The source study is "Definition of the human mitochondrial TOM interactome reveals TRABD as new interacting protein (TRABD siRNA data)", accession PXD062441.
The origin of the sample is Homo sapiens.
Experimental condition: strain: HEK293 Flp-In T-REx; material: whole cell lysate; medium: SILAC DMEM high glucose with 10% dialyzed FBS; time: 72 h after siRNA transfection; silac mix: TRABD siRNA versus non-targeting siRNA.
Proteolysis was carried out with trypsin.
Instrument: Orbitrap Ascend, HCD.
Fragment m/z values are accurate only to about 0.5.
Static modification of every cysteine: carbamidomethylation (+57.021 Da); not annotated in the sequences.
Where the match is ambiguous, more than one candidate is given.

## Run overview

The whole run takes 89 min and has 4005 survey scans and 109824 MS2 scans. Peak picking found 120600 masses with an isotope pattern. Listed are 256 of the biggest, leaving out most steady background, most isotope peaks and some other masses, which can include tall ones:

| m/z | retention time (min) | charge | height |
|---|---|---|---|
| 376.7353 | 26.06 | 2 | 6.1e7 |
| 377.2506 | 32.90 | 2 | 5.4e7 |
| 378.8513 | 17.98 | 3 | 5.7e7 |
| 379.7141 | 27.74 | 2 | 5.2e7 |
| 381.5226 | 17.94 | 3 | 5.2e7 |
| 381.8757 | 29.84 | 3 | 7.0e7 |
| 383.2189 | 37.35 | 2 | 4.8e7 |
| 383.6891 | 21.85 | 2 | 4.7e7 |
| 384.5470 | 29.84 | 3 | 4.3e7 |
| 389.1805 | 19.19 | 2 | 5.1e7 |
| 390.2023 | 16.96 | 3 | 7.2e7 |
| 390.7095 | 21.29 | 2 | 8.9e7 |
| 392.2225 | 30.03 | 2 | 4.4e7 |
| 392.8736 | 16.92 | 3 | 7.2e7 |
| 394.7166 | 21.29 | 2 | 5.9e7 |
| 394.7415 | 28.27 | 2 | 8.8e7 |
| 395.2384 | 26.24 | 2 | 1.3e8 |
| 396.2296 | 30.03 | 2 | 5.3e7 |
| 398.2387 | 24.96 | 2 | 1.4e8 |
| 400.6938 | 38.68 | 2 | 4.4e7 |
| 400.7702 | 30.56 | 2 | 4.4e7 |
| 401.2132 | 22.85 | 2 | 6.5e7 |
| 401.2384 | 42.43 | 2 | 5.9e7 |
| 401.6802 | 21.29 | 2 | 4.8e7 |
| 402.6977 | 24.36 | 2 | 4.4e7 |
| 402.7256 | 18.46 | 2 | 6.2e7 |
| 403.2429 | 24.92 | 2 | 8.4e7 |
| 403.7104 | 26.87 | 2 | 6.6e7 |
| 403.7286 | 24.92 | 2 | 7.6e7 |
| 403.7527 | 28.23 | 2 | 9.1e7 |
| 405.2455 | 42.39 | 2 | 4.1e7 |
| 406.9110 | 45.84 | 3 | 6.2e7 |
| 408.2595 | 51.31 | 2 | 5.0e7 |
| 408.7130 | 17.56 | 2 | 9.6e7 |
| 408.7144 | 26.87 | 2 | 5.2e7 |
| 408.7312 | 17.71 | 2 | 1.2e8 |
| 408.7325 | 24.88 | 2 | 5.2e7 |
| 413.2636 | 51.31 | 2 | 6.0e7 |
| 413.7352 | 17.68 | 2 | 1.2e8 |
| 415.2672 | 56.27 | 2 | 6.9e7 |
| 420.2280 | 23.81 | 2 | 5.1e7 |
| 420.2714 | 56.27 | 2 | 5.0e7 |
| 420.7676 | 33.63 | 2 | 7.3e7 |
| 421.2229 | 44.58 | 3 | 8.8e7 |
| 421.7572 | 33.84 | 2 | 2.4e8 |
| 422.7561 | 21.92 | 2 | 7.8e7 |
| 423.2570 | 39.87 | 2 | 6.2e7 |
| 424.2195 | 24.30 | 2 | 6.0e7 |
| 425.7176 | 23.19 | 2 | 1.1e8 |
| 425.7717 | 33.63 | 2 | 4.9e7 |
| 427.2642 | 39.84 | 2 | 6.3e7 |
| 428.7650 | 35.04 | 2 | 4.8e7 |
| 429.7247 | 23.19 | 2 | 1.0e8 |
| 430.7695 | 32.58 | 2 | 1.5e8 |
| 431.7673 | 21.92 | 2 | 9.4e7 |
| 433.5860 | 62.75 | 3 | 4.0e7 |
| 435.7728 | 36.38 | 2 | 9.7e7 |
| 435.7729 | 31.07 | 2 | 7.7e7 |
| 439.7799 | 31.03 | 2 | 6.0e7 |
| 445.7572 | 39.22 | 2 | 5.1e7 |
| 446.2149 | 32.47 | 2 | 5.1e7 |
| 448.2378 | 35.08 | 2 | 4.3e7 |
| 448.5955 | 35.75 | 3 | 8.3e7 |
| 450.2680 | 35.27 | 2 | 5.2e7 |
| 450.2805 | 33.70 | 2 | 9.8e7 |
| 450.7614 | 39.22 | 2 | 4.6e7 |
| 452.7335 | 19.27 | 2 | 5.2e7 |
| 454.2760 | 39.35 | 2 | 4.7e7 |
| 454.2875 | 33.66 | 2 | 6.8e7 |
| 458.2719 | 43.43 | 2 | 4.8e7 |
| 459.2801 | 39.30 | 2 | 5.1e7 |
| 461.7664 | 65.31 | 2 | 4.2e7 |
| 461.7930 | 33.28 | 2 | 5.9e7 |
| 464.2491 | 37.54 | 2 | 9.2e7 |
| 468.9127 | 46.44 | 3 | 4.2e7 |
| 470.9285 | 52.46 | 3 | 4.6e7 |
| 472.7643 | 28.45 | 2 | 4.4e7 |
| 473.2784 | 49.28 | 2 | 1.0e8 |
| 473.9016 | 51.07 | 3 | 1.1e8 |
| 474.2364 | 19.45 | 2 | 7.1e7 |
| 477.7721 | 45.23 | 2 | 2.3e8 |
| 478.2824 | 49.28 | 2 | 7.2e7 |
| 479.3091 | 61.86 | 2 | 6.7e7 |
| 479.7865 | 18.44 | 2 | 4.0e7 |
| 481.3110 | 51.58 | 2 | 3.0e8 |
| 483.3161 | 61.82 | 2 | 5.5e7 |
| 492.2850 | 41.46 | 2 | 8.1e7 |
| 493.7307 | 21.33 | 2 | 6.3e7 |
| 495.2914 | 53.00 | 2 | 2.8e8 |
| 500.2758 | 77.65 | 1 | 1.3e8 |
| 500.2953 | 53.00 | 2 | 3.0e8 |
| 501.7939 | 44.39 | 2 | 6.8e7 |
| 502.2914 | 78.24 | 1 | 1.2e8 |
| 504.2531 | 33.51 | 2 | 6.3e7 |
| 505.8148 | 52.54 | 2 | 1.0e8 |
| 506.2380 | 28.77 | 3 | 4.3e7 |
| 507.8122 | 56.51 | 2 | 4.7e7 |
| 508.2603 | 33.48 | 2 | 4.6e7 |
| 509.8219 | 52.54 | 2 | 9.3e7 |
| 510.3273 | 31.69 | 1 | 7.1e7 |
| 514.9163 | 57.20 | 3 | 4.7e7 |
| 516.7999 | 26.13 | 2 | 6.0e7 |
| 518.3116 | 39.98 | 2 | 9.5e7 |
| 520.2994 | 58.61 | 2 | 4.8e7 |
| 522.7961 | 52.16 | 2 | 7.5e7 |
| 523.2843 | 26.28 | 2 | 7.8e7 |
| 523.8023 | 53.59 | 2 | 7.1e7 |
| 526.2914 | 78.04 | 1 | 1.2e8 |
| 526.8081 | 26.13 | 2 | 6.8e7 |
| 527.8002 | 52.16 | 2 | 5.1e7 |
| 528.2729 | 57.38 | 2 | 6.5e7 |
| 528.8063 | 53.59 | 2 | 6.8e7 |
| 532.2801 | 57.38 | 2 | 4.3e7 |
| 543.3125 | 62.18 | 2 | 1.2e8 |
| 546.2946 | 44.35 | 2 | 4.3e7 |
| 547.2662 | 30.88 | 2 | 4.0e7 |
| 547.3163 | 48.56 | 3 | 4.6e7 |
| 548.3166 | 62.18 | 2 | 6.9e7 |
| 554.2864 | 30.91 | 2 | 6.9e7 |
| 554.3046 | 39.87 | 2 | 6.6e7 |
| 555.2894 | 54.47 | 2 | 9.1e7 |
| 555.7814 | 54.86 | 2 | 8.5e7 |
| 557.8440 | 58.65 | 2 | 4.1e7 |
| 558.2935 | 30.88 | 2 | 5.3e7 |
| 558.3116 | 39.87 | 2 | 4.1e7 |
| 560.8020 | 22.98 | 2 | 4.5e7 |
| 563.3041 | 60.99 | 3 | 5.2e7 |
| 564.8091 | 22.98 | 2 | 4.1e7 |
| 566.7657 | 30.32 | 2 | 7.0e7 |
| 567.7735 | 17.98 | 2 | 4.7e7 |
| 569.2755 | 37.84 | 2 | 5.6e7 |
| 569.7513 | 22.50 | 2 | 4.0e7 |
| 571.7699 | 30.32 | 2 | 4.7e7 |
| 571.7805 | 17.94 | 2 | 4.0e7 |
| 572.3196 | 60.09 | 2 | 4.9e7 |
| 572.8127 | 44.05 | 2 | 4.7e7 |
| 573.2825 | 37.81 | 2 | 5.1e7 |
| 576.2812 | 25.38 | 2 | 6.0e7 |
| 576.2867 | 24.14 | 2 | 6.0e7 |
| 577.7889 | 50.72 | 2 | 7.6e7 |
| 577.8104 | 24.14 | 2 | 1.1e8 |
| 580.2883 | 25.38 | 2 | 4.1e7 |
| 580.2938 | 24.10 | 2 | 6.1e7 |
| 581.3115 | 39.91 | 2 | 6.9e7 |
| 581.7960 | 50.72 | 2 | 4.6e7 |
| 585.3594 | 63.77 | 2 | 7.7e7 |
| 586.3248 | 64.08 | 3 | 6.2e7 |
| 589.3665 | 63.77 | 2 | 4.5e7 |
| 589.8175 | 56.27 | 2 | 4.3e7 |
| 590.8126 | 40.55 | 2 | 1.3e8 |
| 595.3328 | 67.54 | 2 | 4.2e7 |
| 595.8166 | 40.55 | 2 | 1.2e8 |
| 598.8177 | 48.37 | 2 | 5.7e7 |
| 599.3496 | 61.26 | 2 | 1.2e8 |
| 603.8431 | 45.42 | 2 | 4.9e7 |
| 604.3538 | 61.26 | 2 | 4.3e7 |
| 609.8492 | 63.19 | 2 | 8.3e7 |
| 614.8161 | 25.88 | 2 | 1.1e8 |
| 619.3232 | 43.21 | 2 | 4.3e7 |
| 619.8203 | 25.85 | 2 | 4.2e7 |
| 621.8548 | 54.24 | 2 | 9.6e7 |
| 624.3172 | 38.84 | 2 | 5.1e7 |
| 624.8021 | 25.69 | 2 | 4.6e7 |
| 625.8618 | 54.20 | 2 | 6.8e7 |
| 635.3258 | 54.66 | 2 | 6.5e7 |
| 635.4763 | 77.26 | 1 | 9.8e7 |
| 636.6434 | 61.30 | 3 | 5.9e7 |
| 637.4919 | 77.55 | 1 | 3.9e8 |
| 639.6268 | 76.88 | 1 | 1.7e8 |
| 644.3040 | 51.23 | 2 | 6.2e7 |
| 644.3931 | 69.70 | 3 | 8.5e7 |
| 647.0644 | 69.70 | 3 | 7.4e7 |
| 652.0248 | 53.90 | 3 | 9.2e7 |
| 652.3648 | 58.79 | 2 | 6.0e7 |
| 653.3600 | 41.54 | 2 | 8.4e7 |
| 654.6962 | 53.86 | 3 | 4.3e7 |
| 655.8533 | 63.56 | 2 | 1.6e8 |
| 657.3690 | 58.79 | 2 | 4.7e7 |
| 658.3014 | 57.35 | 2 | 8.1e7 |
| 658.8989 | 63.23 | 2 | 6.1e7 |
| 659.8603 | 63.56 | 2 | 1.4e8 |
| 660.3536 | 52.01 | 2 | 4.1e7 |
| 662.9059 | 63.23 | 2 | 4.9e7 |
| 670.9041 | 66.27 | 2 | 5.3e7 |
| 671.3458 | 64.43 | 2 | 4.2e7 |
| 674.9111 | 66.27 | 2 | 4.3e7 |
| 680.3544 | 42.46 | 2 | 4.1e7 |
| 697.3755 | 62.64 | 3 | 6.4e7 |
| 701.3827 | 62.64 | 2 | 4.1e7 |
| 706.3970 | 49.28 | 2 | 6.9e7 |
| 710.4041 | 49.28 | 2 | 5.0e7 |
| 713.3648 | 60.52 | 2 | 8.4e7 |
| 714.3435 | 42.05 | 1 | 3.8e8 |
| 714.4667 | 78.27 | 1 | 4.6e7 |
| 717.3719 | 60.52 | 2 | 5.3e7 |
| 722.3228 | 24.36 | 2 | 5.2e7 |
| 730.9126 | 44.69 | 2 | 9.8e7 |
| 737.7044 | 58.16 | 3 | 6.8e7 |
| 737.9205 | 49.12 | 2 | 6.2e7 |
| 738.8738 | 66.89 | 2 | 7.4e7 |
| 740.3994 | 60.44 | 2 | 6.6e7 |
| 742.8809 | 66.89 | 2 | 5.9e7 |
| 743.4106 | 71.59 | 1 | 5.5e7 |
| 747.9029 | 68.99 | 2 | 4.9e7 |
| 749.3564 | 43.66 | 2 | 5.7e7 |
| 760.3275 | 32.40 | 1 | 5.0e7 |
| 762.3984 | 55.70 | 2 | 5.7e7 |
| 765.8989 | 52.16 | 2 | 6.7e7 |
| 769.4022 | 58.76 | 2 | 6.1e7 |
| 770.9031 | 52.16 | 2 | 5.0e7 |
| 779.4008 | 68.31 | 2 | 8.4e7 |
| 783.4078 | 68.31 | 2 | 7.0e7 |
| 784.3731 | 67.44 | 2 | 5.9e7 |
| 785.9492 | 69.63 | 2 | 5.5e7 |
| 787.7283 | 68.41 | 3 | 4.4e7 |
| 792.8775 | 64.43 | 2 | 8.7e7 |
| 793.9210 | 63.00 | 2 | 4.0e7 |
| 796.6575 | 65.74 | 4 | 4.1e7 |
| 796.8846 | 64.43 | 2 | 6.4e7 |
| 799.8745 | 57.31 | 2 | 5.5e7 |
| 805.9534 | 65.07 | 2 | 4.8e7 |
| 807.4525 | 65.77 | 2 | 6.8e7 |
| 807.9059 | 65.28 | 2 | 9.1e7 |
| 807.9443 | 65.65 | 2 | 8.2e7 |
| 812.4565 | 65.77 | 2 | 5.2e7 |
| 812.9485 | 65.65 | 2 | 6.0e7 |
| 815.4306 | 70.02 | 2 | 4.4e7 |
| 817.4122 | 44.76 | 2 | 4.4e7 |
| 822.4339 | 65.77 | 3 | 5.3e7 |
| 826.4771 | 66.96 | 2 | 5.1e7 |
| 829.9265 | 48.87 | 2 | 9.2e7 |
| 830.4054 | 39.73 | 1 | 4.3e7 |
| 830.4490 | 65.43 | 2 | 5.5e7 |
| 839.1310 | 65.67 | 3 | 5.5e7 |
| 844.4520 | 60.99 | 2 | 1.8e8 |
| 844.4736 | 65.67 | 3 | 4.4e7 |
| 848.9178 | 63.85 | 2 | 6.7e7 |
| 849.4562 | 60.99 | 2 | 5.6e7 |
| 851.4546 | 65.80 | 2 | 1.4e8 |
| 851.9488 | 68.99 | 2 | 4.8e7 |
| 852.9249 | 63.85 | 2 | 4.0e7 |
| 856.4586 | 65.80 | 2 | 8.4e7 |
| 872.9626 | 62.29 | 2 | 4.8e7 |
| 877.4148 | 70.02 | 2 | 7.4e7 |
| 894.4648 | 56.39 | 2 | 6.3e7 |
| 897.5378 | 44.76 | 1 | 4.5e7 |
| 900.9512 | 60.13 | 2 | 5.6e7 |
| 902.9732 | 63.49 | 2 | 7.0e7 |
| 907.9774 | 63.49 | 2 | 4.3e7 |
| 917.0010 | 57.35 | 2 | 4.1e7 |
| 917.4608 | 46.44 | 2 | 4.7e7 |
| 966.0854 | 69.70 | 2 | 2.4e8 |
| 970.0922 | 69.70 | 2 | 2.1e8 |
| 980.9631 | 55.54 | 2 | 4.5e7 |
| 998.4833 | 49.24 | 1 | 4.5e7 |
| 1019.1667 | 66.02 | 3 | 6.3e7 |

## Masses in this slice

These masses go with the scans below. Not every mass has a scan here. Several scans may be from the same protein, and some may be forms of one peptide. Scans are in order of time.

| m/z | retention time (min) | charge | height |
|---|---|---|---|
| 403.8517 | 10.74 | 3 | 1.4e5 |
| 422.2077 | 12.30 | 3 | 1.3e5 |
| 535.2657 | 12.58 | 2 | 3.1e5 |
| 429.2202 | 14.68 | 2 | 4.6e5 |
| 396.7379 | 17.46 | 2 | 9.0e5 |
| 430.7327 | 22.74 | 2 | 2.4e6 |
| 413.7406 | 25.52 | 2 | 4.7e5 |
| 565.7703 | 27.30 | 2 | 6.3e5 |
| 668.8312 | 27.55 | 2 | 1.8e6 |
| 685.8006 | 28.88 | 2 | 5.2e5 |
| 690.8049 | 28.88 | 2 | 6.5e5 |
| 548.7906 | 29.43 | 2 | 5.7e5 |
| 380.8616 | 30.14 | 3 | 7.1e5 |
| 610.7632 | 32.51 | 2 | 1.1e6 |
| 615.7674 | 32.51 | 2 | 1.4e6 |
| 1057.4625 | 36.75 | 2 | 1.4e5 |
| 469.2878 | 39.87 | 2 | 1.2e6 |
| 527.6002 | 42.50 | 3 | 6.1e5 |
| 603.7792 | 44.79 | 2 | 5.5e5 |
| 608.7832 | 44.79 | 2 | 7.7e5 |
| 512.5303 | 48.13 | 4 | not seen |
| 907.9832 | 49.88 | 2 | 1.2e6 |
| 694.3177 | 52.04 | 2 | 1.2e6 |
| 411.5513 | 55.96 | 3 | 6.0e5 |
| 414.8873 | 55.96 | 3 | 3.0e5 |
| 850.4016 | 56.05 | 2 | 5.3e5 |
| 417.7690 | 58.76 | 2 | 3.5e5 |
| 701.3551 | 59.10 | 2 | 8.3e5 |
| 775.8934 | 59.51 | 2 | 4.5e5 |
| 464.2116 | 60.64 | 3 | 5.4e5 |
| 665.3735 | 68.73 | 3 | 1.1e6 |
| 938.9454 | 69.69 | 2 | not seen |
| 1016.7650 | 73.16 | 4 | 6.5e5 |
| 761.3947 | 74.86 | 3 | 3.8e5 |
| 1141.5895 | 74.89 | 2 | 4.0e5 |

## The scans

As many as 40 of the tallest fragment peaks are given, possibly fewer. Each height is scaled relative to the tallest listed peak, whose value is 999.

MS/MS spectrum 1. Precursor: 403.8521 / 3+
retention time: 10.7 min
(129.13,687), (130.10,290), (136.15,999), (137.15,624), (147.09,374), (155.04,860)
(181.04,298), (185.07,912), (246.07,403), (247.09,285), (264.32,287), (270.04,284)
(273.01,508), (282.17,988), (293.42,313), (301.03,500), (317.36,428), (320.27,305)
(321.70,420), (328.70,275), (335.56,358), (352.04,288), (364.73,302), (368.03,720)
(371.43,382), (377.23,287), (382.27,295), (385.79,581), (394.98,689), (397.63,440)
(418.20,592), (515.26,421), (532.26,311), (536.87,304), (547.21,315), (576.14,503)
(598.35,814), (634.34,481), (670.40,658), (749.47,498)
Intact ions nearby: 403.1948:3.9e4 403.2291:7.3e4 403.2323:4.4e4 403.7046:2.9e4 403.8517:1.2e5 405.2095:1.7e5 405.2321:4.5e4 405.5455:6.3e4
Top candidate: HYCDSEK(+8)PR(+10) - 99%
Interpreted peaks: imm Y 136.15, y1 185.07, a2 273.01, y2 282.17, b2 301.03, y3 418.20, y8(2+) 536.87, y4 547.21, b4 576.14, y5 634.34, y6 749.47

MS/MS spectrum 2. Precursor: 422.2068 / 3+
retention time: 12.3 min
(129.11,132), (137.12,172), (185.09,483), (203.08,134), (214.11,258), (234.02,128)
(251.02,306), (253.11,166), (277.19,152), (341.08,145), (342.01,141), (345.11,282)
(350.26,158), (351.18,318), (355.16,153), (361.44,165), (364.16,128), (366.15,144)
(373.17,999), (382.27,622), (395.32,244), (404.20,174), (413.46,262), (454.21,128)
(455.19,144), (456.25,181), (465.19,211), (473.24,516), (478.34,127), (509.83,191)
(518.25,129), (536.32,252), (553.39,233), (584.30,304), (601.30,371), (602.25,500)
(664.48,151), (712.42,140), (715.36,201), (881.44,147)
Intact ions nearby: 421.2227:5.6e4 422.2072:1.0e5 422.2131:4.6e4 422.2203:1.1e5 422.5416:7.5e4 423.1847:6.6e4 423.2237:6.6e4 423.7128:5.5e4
Top candidate: VLHDAQQQCR(+10) - 99%
Interpreted peaks: y1 185.09, y2 345.11, b3 350.26, y3-H2O 455.19, y3-NH3 456.25, b4 465.19, y3 473.24, b5 536.32, y4-NH3 584.30, y4 601.30, b6 664.48

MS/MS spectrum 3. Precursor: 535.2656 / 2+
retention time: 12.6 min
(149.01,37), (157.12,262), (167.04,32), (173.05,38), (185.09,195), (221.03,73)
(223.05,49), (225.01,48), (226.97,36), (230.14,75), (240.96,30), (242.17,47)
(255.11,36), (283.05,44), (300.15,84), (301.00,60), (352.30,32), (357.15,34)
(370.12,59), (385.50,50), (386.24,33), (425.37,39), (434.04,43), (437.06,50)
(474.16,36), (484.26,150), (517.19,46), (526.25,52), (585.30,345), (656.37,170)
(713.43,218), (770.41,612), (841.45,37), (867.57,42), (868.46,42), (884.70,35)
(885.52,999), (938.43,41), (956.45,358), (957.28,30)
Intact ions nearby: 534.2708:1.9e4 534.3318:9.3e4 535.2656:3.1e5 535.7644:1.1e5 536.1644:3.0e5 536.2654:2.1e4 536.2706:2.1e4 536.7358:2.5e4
Top candidate: LADGGATNQGR(+10) - 99%
Interpreted peaks: a2 157.12, y1 or b2 185.09, y2 242.17, b3 300.15, y3-H2O 352.30, b4 357.15, y3 370.12, y4 484.26, parent-H2O(2+) 526.25, y5 585.30, y6 656.37, y7 713.43, y8 770.41, y9 885.52, y10-H2O 938.43, y10 956.45, y10 iso1 957.28

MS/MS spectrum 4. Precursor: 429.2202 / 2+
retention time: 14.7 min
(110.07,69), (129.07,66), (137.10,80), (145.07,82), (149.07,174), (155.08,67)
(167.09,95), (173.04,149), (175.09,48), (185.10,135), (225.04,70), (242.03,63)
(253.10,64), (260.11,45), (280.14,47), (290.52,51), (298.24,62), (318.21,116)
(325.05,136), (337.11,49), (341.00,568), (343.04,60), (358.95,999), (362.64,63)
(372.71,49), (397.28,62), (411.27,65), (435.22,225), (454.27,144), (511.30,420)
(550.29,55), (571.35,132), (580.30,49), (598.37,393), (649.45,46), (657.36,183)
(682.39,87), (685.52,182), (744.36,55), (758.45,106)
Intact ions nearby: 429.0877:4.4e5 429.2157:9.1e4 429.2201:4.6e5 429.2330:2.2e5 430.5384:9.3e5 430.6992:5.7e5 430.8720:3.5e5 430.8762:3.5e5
Top candidate: DGSSGGVIR(+10) - 99%
Interpreted peaks: a2 145.07, b2-H2O 155.08, y1-H2O 167.09, b2 173.04, y1 185.10, b3-H2O 242.03, b3 260.11, y2-H2O 280.14, y2 298.24, y3 397.28, y4 454.27, y5 511.30, y6-H2O 580.30, y6 598.37, y7 685.52

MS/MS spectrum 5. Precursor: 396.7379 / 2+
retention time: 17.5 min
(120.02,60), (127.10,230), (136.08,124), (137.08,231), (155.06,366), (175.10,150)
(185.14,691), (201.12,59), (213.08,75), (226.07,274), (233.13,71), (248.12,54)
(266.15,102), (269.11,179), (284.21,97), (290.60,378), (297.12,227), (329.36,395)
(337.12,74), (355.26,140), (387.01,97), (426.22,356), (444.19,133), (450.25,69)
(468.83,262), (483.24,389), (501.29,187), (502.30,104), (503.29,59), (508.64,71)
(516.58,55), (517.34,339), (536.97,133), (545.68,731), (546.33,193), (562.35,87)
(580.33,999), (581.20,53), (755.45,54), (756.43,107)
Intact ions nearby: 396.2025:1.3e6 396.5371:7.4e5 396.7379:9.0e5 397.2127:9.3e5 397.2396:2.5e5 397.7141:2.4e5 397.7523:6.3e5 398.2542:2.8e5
Top candidate: VIPGAAEK(+8) - 99%
Interpreted peaks: y1-H2O 137.08, y1 155.06, a2 185.14, b2 213.08, y5-H2O(2+) 233.13, y2-H2O 266.15, y2 284.21, y6(2+) 290.60, y3-H2O 337.12, y3 355.26, y4 426.22, y5 483.24, y6-H2O 562.35, y6 580.33, y6 iso1 581.20

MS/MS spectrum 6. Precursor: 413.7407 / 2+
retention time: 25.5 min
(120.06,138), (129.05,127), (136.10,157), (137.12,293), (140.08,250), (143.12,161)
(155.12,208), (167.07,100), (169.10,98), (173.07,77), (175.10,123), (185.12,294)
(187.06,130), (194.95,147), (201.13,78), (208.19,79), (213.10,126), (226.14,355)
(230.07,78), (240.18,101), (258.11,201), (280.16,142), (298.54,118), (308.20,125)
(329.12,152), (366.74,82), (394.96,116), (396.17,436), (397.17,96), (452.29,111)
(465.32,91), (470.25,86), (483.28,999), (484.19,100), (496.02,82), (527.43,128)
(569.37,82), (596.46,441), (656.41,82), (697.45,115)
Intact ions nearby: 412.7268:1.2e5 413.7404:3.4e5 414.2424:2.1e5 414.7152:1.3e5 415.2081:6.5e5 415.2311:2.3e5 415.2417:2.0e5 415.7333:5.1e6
Top candidate: ETLSGLAK(+8) - 99%
Interpreted peaks: y1-H2O 137.12, y1 155.12, y2-H2O 208.19, b2-H2O 213.10, y2 226.14, y4 396.17, y4 iso1 397.17, y5-H2O 465.32, b5-H2O 470.25, y5 483.28, y5 iso1 484.19, y6 596.46, y7 697.45

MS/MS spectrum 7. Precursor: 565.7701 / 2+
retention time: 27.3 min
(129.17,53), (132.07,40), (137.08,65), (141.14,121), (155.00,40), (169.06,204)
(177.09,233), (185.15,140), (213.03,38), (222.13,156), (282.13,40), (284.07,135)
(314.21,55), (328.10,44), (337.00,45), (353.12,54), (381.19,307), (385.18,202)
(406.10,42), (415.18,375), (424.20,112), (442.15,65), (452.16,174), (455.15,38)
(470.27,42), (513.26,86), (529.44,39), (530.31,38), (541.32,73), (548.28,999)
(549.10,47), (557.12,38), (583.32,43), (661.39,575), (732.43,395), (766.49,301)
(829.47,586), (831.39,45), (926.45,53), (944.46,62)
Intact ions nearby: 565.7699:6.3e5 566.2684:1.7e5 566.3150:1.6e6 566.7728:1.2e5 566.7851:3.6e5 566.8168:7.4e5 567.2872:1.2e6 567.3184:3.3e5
Top candidate: EGDPAIYAER(+10) - 99%
Interpreted peaks: b2-H2O 169.06, y1 185.15, b3-H2O 284.07, y2 314.21, b4-H2O 381.19, y3 385.18, y7(2+) 415.18, a5 442.15, b5-H2O 452.16, b5 470.27, y4 548.28, y4 iso1 549.10, b6 583.32, y5 661.39, y6 732.43, y7 829.47, y8-H2O 926.45, y8 944.46

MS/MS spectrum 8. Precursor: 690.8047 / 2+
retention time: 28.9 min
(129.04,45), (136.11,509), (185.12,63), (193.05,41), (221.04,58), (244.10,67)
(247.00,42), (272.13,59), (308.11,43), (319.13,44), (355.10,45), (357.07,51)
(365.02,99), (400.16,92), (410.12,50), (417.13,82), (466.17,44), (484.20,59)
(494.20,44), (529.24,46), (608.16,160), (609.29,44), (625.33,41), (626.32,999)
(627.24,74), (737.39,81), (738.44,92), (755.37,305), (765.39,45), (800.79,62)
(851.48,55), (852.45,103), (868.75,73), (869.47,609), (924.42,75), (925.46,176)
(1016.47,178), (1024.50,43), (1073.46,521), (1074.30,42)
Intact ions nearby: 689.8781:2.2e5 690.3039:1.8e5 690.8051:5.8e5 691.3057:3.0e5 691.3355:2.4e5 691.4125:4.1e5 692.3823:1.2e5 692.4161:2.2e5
Top candidate: SGYGFNEPEQSR(+10) - 99%
Interpreted peaks: imm Y 136.11, y1 185.12, y2 272.13, b3 308.11, b4 365.02, y3 400.16, a5 484.20, b5-H2O 494.20, y4 529.24, b6-H2O 608.16, y5 626.32, y5 iso1 627.24, y6-H2O or b7-H2O 737.39, y6-NH3 or b7-NH3 738.44, y6 755.37, y7-H2O 851.48, b8 852.45, y7 869.47, y8 1016.47, y9 1073.46, y9 iso1 1074.30

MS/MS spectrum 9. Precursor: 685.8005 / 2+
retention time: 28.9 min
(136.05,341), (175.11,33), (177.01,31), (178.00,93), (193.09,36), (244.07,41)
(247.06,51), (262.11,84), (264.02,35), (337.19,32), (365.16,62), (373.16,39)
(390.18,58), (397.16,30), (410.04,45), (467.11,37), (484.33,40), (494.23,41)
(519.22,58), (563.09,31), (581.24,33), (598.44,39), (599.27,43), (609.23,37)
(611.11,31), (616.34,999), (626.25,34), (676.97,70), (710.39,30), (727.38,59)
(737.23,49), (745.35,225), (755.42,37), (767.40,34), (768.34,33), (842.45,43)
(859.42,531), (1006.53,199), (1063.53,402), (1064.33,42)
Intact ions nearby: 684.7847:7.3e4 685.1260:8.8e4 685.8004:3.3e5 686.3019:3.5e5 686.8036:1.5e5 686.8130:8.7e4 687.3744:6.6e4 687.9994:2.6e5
Relative to scan 8, this peptide measures about 10.01 Da lighter. The peaks in common include that scan's b4. Moved by the same mass: scan 8's y1 to 175.11, y2 to 262.11, y3 to 390.18, y4 to 519.22, y5 to 616.34.
Top candidate: SGYGFNEPEQSR - 99%
Interpreted peaks: imm Y 136.05, y1 175.11, y2-H2O 244.07, y2 262.11, a4 337.19, b4 365.16, y3 390.18, a5 484.33, b5-H2O 494.23, y4 519.22, y5-NH3 599.27, b6-NH3 609.23, y5 616.34, b6 626.25, parent-H2O(2+) 676.97, b7-H2O 737.23, y6 745.35, b7 755.42, y7-NH3 842.45, y7 859.42, y8 1006.53, y9 1063.53, y9 iso1 1064.33

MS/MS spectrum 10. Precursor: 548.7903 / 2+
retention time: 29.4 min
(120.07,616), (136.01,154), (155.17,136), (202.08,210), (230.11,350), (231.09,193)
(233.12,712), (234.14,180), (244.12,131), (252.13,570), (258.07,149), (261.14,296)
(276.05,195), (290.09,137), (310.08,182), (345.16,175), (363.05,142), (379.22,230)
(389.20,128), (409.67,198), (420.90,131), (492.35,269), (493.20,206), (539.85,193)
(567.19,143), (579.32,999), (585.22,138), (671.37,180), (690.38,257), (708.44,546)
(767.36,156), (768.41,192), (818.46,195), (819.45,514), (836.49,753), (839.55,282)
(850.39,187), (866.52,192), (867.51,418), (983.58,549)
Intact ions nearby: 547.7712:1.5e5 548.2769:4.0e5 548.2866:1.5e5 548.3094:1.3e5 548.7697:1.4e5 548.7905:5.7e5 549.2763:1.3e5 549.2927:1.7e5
Top candidate: IFQEPTEPK(+8) - 99%
Interpreted peaks: imm F 120.07, y1 155.17, a2 233.12, b2-NH3 244.12, y2 252.13, b2 261.14, b3 389.20, y8(2+) 492.35, parent-H2O(2+) 539.85, y5 579.32, y6-H2O 690.38, y6 708.44, y7-H2O 818.46, y7-NH3 819.45, y7 836.49, y8 983.58

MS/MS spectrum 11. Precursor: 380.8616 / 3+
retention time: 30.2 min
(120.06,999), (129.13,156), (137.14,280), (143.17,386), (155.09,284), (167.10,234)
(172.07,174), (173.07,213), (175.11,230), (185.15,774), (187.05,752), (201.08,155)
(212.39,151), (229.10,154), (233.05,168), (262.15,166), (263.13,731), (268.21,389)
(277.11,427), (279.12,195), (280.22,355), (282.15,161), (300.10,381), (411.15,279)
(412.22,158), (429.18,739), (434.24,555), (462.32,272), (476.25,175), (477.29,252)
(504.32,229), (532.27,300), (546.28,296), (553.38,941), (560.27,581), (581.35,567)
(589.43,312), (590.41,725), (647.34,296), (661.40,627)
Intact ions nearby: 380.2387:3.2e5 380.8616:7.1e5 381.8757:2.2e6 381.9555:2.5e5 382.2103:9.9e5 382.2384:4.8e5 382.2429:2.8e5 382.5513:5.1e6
Top candidate: LR(+10)PGFMEDR(+10) - 99%
Interpreted peaks: imm F 120.06, y1-H2O 167.10, y1 185.15, b2-H2O 262.15, b2-NH3 263.13, b2 280.22, y2-H2O or b5-H2O(2+) 282.15, y2 300.10, y3-H2O 411.15, y3 429.18, b4 434.24, y4 560.27, b5 581.35

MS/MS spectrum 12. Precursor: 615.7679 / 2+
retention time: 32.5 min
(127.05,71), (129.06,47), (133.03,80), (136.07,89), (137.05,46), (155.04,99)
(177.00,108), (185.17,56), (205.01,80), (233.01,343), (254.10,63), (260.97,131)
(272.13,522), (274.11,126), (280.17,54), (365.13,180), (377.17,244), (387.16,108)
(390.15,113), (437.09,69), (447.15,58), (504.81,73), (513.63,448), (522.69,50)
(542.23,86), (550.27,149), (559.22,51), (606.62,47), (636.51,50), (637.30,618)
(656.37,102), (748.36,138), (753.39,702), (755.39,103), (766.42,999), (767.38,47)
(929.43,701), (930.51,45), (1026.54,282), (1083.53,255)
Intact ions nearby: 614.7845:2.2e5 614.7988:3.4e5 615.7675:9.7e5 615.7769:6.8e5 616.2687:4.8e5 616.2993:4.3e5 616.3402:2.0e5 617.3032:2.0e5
Top candidate: FGPYESYDSR(+10) - 99%
Interpreted peaks: imm Y 136.07, a2 177.00, y1 185.17, b2 205.01, y2-H2O 254.10, y2 272.13, a3 274.11, y3 387.16, a4 437.09, b4-H2O 447.15, y8-H2O(2+) 504.81, y8(2+) 513.63, y9(2+) 542.23, y4 550.27, y5 637.30, y6-H2O 748.36, y6 766.42, y6 iso1 767.38, y7 929.43, y7 iso1 930.51, y8 1026.54, y9 1083.53

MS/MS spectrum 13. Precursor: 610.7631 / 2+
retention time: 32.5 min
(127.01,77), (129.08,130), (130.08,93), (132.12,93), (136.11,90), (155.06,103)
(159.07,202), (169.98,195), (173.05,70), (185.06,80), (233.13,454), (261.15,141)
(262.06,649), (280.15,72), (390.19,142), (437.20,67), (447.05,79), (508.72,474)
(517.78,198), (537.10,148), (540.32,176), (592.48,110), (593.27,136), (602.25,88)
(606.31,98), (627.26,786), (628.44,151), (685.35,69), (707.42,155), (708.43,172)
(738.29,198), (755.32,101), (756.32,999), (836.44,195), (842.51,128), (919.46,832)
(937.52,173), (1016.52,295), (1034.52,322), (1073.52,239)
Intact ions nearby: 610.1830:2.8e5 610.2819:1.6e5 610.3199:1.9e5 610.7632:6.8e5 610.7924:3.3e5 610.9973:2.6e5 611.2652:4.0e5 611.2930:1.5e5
Compared with scan 12, this peptide measures about 10.01 Da lighter. Shifted by that mass: that scan's y2 to 262.06, y4 to 540.32, y5 to 627.26, y6 to 756.32, y7 to 919.46.
Top candidate: FGPYESYDSR - 99%
Interpreted peaks: imm Y 136.11, y2 262.06, a4 437.20, y8(2+) 508.72, y4 540.32, y5 627.26, y5 iso1 628.44, y6-H2O 738.29, y6 756.32, y7 919.46, y8 1016.52, y9 1073.52

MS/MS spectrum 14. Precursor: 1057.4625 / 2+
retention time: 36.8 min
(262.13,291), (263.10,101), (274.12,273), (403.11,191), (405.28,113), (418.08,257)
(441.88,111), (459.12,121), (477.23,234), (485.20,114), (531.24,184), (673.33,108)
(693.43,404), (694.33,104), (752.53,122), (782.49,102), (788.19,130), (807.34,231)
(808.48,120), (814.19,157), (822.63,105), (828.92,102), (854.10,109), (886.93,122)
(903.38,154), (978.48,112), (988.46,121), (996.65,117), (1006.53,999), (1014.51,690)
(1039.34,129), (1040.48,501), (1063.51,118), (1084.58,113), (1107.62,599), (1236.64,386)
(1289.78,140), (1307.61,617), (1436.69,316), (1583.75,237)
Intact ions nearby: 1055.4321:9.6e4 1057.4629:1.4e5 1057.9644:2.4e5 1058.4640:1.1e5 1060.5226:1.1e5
Top candidate: ICEQFEAETPTDSETTQK - 99%
Interpreted peaks: b2 274.12, b3 403.11, y4 477.23, b4 531.24, y6 693.43, y6 iso1 694.33, b6 807.34, y9-H2O 988.46, y9 1006.53, y10 1107.62, y11 1236.64, y12 1307.61, y13 1436.69, y14 1583.75

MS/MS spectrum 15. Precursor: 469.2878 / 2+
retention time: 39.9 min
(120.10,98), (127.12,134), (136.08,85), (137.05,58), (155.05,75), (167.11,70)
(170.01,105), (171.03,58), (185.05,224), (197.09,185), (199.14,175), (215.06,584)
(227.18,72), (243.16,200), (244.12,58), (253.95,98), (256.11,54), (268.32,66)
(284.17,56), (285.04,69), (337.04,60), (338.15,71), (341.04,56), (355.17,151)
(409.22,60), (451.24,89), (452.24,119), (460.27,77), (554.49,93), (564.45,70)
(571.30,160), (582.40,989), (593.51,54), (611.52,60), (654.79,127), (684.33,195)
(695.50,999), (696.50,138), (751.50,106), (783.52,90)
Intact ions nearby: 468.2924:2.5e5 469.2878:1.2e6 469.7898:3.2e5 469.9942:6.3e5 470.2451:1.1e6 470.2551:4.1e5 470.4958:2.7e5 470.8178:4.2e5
Top candidate: EIIINAVR(+10) - 99%
Interpreted peaks: y1-H2O 167.11, y1 185.05, a2 215.06, b2 243.16, y2 284.17, y3 355.17, b4-H2O 451.24, y4-NH3 452.24, parent-H2O(2+) 460.27, y5-H2O 564.45, y5 582.40, y6 695.50, y6 iso1 696.50

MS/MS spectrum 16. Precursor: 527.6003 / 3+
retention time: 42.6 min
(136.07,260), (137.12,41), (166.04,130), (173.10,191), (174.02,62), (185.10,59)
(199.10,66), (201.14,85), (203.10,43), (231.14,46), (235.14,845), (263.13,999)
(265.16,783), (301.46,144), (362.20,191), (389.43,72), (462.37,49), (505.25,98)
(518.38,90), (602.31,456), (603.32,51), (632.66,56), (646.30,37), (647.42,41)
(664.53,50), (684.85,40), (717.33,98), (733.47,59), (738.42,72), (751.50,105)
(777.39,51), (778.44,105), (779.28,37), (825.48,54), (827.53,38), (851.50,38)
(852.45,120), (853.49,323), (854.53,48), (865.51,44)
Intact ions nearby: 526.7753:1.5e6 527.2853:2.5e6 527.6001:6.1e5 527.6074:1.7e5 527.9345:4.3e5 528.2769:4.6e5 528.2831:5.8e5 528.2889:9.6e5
Top candidate: K(+8)VLISDSLDPCCR(+10) - 99%
Interpreted peaks: y2(2+) 173.10, y1 185.10, b4 462.37, y3 505.25, y4 602.31, y4 iso1 603.32, b6-NH3 647.42, b6 664.53, y5 717.33, b7-H2O 733.47, b7 751.50

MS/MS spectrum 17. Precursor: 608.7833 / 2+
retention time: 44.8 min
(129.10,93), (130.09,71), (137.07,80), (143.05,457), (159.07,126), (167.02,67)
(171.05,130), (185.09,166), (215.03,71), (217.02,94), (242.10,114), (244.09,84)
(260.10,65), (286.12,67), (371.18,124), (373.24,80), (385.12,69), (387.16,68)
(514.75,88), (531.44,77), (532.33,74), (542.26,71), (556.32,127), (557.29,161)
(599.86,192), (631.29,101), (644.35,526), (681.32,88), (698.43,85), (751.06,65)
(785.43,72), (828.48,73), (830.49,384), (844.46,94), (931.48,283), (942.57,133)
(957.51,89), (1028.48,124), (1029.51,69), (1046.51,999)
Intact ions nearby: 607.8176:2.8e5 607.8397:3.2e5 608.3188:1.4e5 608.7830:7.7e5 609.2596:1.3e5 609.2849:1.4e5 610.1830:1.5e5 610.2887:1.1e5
Top candidate: AVDTWSWGER(+10) - 99%
Interpreted peaks: a2 143.05, imm W 159.07, y1-H2O 167.02, b2 171.05, y1 185.09, b3 286.12, y3 371.18, b4 387.16, y8-H2O(2+) 514.75, y4 557.29, parent-H2O(2+) 599.86, y5 644.35, b7-H2O 828.48, y6 830.49, y7 931.48, y8-H2O 1028.48, y8 1046.51

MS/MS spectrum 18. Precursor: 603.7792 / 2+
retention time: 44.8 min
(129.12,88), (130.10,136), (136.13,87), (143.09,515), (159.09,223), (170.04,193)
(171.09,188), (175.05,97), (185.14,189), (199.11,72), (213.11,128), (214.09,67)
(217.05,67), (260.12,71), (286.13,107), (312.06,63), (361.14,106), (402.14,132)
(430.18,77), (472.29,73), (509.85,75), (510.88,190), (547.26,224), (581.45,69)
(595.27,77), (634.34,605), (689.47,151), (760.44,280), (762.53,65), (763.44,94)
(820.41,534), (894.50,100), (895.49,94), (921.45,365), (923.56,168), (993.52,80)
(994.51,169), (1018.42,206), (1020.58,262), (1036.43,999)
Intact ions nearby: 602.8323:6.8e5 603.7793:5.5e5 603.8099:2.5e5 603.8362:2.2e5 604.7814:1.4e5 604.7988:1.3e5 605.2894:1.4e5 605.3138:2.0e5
Against scan 17, the neutral mass is about 10.01 Da lighter. Recurring here: scan 17's b2 and b3. Shifted by that mass: that scan's y1 to 175.05, y3 to 361.14, y4 to 547.26, y5 to 634.34, y6 to 820.41.
Top candidate: AVDTWSWGER - 99%
Interpreted peaks: a2 143.09, imm W 159.09, b2 171.09, y1 175.05, b3 286.13, y3 361.14, y8-H2O(2+) 509.85, y4 547.26, y5 634.34, y6 820.41, y7 921.45, y8-H2O 1018.42, y8 1036.43

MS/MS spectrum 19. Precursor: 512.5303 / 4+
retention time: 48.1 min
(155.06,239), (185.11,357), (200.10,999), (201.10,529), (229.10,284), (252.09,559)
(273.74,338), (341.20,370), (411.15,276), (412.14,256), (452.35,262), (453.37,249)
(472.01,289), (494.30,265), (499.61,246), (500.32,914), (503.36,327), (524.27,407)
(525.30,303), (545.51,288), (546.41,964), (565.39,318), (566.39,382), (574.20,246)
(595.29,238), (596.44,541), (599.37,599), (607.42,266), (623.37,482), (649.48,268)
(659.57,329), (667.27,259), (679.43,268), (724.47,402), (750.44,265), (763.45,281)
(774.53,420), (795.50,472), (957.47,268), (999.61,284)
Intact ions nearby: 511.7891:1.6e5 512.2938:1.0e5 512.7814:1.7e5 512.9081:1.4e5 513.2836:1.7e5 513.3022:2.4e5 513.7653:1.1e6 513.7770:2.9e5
Top candidate: NLVTGDHIPTPQDLPQR(+10)K(+8) - 99%
Interpreted peaks: y1 155.06, a2 200.10, y4(2+) 273.74, b4-NH3 411.15, y8(2+) 500.32, y4 546.41, y10(2+) 599.37, y16(3+) 607.42, y5 659.57, y12(2+) 724.47, y6 774.53, y8 999.61

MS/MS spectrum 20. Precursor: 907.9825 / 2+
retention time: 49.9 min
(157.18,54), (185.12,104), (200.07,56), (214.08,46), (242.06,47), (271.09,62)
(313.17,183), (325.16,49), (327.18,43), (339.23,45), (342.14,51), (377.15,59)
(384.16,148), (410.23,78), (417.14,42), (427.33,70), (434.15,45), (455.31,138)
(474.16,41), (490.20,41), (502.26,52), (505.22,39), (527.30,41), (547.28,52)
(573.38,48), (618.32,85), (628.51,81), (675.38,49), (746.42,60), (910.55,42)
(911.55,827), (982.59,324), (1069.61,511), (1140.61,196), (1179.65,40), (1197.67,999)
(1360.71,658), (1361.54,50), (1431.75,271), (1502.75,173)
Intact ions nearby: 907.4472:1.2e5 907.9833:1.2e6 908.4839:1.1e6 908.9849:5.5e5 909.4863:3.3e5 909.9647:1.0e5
Top candidate: ALQAAYGASAPSVTSAALR(+10) - 99%
Interpreted peaks: a2 157.18, y1 or b2 185.12, b3 313.17, b4 384.16, a5 427.33, b5 455.31, y5 527.30, b6 618.32, y6 628.51, b7 675.38, b8 746.42, y9 911.55, y10 982.59, y11 1069.61, y12 1140.61, y13-H2O 1179.65, y13 1197.67, y14 1360.71, y14 iso1 1361.54, y15 1431.75, y16 1502.75

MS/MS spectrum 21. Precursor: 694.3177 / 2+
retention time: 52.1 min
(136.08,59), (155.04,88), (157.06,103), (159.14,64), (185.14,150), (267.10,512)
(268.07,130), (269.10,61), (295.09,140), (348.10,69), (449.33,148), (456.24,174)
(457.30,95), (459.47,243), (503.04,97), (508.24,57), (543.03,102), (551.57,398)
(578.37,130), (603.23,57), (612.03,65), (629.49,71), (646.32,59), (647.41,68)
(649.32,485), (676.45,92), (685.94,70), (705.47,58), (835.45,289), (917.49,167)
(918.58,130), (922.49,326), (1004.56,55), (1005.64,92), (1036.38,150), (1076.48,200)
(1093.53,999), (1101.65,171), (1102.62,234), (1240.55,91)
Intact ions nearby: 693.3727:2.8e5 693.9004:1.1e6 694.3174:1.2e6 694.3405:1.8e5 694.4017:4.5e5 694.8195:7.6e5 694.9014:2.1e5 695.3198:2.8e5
Top candidate: FFGNSWAETYR(+10) - 99%
Interpreted peaks: imm Y 136.08, imm W 159.14, y1 185.14, a2 267.10, b2 295.09, y2 348.10, y3 449.33, y4 578.37, y10-H2O(2+) 612.03, y5 649.32, y6 835.45, y7 922.49, y8 1036.38, y9-NH3 1076.48, y9 1093.53, y10 1240.55

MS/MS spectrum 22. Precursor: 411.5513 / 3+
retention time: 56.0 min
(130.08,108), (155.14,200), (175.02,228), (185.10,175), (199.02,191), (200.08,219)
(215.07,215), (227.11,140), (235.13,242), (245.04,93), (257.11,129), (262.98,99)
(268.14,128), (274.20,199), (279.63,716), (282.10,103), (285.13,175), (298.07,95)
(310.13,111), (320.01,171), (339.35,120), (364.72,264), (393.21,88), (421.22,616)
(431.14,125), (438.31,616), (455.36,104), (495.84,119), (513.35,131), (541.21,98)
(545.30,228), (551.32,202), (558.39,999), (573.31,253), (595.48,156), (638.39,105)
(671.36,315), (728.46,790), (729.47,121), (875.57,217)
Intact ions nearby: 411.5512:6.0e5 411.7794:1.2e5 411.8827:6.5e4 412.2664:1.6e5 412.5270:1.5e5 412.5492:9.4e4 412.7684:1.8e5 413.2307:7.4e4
Top candidate: IEDFGLHFVR - 99%
Interpreted peaks: y1 175.02, a2 215.07, y2-NH3 257.11, y2 274.20, y4(2+) 279.63, b5(2+) 282.10, y6(2+) 364.72, y3 421.22, y7(2+) 438.31, y8(2+) 495.84, y4-NH3 541.21, y4 558.39, y5 671.36, y6 728.46, y6 iso1 729.47, y7 875.57

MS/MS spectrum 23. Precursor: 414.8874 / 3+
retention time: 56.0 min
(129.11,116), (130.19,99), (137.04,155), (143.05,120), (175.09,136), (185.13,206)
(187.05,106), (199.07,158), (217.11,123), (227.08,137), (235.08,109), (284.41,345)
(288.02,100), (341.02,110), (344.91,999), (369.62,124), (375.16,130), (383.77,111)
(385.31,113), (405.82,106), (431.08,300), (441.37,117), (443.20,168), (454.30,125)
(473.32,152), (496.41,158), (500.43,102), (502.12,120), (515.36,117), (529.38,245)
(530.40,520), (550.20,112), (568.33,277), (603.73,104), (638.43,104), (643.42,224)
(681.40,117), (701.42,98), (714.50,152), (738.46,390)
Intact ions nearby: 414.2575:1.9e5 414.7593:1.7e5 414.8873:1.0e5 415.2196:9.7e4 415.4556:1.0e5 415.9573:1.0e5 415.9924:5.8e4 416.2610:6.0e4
Relative to scan 22, this peptide measures about 10.01 Da heavier. Shifted by that mass, divided by the ion's charge: that scan's y1 to 185.13, y4 to 568.33, y5 to 681.40, y6 to 738.46, y7(2+) to 443.20.
Top candidate: IEDFGLHFVR(+10) - 99%
Interpreted peaks: y1 185.13, y2 or y4(2+) 284.41, y7(2+) 443.20, y4 568.33, y5 681.40, y6 738.46

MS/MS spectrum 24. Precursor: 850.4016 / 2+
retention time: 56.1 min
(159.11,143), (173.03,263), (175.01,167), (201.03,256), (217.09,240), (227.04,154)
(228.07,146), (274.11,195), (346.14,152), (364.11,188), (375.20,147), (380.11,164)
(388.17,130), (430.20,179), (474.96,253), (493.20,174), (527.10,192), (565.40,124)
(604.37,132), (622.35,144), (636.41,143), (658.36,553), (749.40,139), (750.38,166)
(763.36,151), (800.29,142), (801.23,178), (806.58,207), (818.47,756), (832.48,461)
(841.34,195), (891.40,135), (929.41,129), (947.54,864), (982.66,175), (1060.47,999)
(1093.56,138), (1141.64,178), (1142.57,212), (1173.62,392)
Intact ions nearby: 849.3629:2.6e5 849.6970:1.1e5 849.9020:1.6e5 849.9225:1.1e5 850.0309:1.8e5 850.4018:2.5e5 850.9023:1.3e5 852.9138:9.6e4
Top candidate: FSEYLLECPSAEVR - 99%
Interpreted peaks: y1 175.01, b2-H2O 217.09, y2 274.11, b3-H2O 346.14, b3 364.11, b4 527.10, b5-H2O 622.35, y6 658.36, y7-H2O 800.29, y7-NH3 801.23, y7 818.47, parent-H2O(2+) 841.34, y8-H2O 929.41, y8 947.54, y9 1060.47, y10 1173.62

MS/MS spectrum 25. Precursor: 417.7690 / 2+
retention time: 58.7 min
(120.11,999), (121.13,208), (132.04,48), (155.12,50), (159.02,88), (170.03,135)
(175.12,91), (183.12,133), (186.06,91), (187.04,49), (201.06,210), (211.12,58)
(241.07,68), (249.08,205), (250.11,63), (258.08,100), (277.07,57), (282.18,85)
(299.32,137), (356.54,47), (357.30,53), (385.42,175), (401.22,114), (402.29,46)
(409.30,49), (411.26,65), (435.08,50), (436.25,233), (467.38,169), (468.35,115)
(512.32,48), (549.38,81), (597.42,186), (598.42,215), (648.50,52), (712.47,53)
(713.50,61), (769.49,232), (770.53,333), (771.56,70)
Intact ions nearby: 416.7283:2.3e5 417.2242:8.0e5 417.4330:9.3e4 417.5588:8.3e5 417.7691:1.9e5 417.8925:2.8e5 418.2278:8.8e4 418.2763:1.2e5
Top candidate: WVIPALK(+8) - 85%; alternatively other - 15%
Interpreted peaks: y1 155.12, a2 258.08, y4 436.25, y5 549.38, y6 648.50

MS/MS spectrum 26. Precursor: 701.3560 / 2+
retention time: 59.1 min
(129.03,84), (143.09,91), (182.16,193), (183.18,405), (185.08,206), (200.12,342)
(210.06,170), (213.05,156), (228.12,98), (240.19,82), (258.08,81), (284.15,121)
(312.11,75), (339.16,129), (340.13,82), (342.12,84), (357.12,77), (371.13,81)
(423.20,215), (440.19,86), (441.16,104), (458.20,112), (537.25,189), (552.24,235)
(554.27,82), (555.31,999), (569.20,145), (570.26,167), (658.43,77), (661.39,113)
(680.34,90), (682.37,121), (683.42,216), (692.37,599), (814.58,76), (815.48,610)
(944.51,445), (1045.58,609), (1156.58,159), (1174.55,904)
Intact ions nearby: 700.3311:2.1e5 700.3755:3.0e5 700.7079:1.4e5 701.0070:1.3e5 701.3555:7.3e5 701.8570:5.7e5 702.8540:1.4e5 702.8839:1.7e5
Top candidate: QVETELFPCLR(+10) - 99%
Interpreted peaks: y1 185.08, a2 200.12, b2-H2O 210.06, b2 228.12, b3-H2O 339.16, b3 357.12, b4-H2O 440.19, b4-NH3 or y3-NH3 441.16, b4 or y3 458.20, y4-H2O 537.25, y4 555.31, b5-H2O 569.20, b5-NH3 570.26, b6-H2O 682.37, b6-NH3 683.42, parent-H2O(2+) 692.37, y6 815.48, y7 944.51, y8 1045.58, y9-H2O 1156.58, y9 1174.55

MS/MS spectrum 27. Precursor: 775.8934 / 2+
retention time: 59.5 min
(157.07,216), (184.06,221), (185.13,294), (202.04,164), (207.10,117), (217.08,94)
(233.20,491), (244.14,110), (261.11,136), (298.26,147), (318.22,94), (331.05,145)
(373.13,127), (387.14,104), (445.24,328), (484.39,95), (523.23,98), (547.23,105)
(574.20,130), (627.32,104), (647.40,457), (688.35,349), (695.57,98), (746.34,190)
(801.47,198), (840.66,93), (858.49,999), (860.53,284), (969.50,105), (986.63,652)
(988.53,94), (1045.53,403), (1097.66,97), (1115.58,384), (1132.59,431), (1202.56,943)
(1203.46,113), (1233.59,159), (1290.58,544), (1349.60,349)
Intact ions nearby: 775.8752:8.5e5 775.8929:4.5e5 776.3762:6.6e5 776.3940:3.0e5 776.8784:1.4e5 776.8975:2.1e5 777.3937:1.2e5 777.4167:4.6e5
Top candidate: FLGTSGQNVSDIFR(+10) - 99%
Interpreted peaks: y1 185.13, a2 233.20, b2-NH3 244.14, b2 261.11, b3 318.22, y3 445.24, y9(2+) 523.23, y5 647.40, y6 746.34, y7 860.53, y8 988.53, y9 1045.53, y10 1132.59, b12-NH3 1202.56, b12-NH3 iso1 1203.46, y11 1233.59, y12 1290.58, b13-NH3 1349.60

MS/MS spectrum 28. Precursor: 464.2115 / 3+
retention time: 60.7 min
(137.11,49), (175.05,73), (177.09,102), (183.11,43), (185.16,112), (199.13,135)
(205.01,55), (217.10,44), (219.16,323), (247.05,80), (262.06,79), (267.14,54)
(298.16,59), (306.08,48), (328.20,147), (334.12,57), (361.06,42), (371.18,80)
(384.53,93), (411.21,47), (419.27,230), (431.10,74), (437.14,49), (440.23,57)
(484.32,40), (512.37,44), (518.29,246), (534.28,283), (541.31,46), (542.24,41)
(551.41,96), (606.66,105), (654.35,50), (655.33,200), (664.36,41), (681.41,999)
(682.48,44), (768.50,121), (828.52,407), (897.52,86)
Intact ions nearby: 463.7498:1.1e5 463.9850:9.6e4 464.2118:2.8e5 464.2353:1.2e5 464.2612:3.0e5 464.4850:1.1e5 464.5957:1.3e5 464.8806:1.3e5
Top candidate: CEGFELHFWR(+10) - 99%
Interpreted peaks: y1 185.16, a2 262.06, y4(2+) 328.20, y2 371.18, y5(2+) 384.53, b7(2+) 437.14, y6-H2O(2+) 440.23, y3 518.29, y8(2+) 551.41, y4 655.33, y5 768.50, y6 897.52

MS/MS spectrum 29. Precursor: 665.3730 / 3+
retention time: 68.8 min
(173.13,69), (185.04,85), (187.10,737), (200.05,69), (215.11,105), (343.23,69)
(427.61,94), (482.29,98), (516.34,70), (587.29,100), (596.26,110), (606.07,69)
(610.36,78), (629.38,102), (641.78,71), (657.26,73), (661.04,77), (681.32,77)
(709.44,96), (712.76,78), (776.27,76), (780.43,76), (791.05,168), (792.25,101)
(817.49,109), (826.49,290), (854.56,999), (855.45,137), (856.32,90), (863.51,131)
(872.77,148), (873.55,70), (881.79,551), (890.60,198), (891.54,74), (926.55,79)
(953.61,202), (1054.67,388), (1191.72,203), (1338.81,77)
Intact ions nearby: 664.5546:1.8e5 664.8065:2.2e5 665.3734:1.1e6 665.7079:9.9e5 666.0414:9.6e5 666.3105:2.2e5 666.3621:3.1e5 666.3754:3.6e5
Top candidate: TLQALEFHTVPFQLLAR(+10) - 99%
Interpreted peaks: y1 185.04, a2 187.10, b2 215.11, b3 343.23, y4 482.29, y10-H2O(2+) 587.29, y10(2+) 596.26, y5 610.36, y11-H2O(2+) 661.04, y13(2+) 791.05, y14-H2O(2+) 817.49, y14(2+) 826.49, y7 854.56, y7 iso1 855.45, y15-H2O(2+) 881.79, y15(2+) 890.60, y8 953.61, y9 1054.67, y10 1191.72, y11 1338.81

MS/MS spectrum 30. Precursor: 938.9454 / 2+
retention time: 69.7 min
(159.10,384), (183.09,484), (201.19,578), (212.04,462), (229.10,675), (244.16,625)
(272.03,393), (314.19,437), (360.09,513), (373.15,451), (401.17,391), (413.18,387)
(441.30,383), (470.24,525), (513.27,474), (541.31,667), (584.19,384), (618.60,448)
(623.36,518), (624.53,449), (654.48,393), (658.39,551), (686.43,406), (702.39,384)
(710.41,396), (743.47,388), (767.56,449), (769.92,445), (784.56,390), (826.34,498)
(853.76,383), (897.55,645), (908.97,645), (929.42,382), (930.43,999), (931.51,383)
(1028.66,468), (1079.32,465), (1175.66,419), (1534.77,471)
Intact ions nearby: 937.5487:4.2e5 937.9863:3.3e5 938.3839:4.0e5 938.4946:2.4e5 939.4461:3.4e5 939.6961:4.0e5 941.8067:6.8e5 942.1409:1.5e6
Top candidate: VENPFDFMENISLEGK(+8) - 99%
Interpreted peaks: a2 201.19, y2 212.04, b2 229.10, y5 541.31, y6 654.48, b6 702.39, y8 897.55, y9 1028.66, y10 1175.66, y13 1534.77

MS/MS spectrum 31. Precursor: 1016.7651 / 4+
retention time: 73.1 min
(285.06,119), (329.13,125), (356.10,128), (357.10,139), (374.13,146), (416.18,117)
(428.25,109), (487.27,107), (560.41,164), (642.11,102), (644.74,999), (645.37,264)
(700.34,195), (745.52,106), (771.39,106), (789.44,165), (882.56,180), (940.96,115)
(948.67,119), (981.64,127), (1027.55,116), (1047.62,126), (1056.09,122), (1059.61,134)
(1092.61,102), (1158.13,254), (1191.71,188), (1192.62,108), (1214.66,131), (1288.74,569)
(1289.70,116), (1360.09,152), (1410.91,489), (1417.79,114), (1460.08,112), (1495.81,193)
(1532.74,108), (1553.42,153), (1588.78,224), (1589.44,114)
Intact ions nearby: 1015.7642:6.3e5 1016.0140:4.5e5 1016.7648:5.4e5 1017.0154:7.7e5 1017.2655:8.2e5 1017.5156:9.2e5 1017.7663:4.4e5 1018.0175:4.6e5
Top candidate: SGSAADTQAVADAVTYQLGFHSIELNEPPLVHTAASLFK(+8) - 99%
Interpreted peaks: b5 374.13, y12(2+) 644.74, b8-H2O 700.34, y7 745.52, b9-H2O 771.39, b9 789.44, y8 882.56, y25(3+) 940.96, y9 981.64, y19(2+) 1056.09, y29(3+) 1059.61, y30(3+) 1092.61, y21(2+) 1158.13, y11 1191.71, y11 iso1 1192.62, y22(2+) 1214.66, y12 1288.74, y12 iso1 1289.70, y24(2+) 1360.09, y25(2+) 1410.91, y13 1417.79, y27(2+) 1495.81, y28(2+) 1553.42, y29(2+) 1588.78

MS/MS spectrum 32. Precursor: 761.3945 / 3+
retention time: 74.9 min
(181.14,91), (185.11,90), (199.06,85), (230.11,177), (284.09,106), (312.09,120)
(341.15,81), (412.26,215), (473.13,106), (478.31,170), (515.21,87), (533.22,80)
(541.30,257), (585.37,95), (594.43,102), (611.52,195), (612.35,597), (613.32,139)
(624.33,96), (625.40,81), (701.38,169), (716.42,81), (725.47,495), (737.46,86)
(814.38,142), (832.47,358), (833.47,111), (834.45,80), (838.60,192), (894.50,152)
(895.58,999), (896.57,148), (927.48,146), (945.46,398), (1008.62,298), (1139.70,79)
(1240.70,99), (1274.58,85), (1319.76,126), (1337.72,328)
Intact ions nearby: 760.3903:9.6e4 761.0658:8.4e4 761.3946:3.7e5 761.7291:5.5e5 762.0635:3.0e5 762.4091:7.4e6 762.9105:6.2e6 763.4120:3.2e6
Top candidate: TQTSDPAMLPTMIGLLAEAGVR(+10) - 99%
Interpreted peaks: y1 185.11, b2 230.11, y2 284.09, y3 341.15, y4 412.26, b5-H2O 515.21, b5 533.22, y5 541.30, y6-H2O 594.43, y6 612.35, y6 iso1 613.32, b7 701.38, y7 725.47, b8-H2O 814.38, b8 832.47, b8 iso1 833.47, y8 838.60, y9 895.58, y9 iso1 896.57, b9 945.46, y10 1008.62, y11 1139.70, y12 1240.70, b12 1274.58, y13-H2O 1319.76, y13 1337.72

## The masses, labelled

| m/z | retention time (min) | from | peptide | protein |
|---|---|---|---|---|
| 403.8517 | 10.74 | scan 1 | HYCDSEK(+8)PR(+10) | TES |
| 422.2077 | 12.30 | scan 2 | VLHDAQQQCR(+10) | ILVBL |
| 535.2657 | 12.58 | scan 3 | LADGGATNQGR(+10) | LGALS3BP |
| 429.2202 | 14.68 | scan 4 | DGSSGGVIR(+10) | PSMB6 |
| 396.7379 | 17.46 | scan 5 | VIPGAAEK(+8) | SEPTIN2 |
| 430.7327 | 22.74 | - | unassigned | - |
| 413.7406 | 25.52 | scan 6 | ETLSGLAK(+8) | PEX19 |
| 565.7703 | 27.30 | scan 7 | EGDPAIYAER(+10) | TES |
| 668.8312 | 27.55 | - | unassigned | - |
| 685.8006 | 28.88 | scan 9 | SGYGFNEPEQSR | ZNF326 |
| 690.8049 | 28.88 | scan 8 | SGYGFNEPEQSR(+10) | ZNF326 |
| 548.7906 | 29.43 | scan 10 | IFQEPTEPK(+8) | RRM2 |
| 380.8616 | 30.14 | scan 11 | LR(+10)PGFMEDR(+10) | ZNF326 |
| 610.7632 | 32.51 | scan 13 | FGPYESYDSR | ZNF326 |
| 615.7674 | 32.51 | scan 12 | FGPYESYDSR(+10) | ZNF326 |
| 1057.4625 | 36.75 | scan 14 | ICEQFEAETPTDSETTQK | PEX19 |
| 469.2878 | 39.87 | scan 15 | EIIINAVR(+10) | RRM2 |
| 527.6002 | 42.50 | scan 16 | K(+8)VLISDSLDPCCR(+10) | PHGDH |
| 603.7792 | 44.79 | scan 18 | AVDTWSWGER | LGALS3BP |
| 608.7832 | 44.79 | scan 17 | AVDTWSWGER(+10) | LGALS3BP |
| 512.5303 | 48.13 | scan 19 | NLVTGDHIPTPQDLPQR(+10)K(+8) | ENSA |
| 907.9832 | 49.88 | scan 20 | ALQAAYGASAPSVTSAALR(+10) | AKR7A2 |
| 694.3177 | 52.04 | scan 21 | FFGNSWAETYR(+10) | AKR7A2 |
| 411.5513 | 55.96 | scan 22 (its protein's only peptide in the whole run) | IEDFGLHFVR | INPP5K (rests on one peptide) |
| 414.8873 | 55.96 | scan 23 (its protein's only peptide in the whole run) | IEDFGLHFVR(+10) | INPP5K (rests on one peptide) |
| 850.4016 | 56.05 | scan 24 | FSEYLLECPSAEVR | USP9X (or a close relative) |
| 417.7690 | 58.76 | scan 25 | WVIPALK(+8) | USP9X (or a close relative) |
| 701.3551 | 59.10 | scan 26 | QVETELFPCLR(+10) | AKR7A2 (or a close relative) |
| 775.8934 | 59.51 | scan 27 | FLGTSGQNVSDIFR(+10) | POLD2 |
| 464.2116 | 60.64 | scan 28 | CEGFELHFWR(+10) | TES |
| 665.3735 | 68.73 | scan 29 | TLQALEFHTVPFQLLAR(+10) | LGALS3BP |
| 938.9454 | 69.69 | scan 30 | VENPFDFMENISLEGK(+8) | RRM2 |
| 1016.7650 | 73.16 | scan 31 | SGSAADTQAVADAVTYQLGFHSIELNEPPLVHTAASLFK(+8) | PSMB6 |
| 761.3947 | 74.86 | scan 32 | TQTSDPAMLPTMIGLLAEAGVR(+10) | PHGDH |
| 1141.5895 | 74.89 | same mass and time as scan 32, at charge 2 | TQTSDPAMLPTMIGLLAEAGVR(+10) | PHGDH |

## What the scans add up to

- Scans 1, 7 and 28: 3 peptides of Testin (TES, Q9UGI8). These scans cover residues 29-38, 245-254 and 292-300 of its 421 residues.
- Scans 3, 17, 18 and 29: 3 peptides of Galectin-3-binding protein (LGALS3BP, Q08380). These scans cover residues 26-36, 324-333 and 377-393 of its 585 residues.
- Scans 4 and 31: 2 peptides of Proteasome subunit beta type-6 (PSMB6, P28072). These scans cover residues 80-118 and 201-209 of its 239 residues.
- Scans 6 and 14: 2 peptides of Peroxisomal biogenesis factor 19 (PEX19, P40855). These scans cover residues 131-138 and 228-245 of its 299 residues.
- Scans 8, 9, 11, 12 and 13: 3 peptides of DBIRD complex subunit ZNF326 (ZNF326, Q5BKZ1). These scans cover residues 71-80, 91-102 and 141-149 of its 582 residues.
- Scans 10, 15 and 30: 3 peptides of Ribonucleoside-diphosphate reductase subunit M2 (RRM2, P31350). These scans cover residues 51-59, 291-298 and 343-358 of its 389 residues.
- Scans 16 and 32: 2 peptides of D-3-phosphoglycerate dehydrogenase (PHGDH, O43175). These scans cover residues 8-20 and 470-491 of its 533 residues.
- Scans 20, 21 and 26: 3 peptides of Aflatoxin B1 aldehyde reductase member 2 (AKR7A2, O43488). These scans cover residues 206-216, 251-261 and 279-297 of its 359 residues. 1 of the peptides could also come from a close relative.
- Scans 24 and 25: 2 peptides of Ubiquitin carboxyl-terminal hydrolase 9X (USP9X, Q93008). These scans cover residues 565-571 and 2100-2113 of its 2554 residues. Each could also come from a close relative.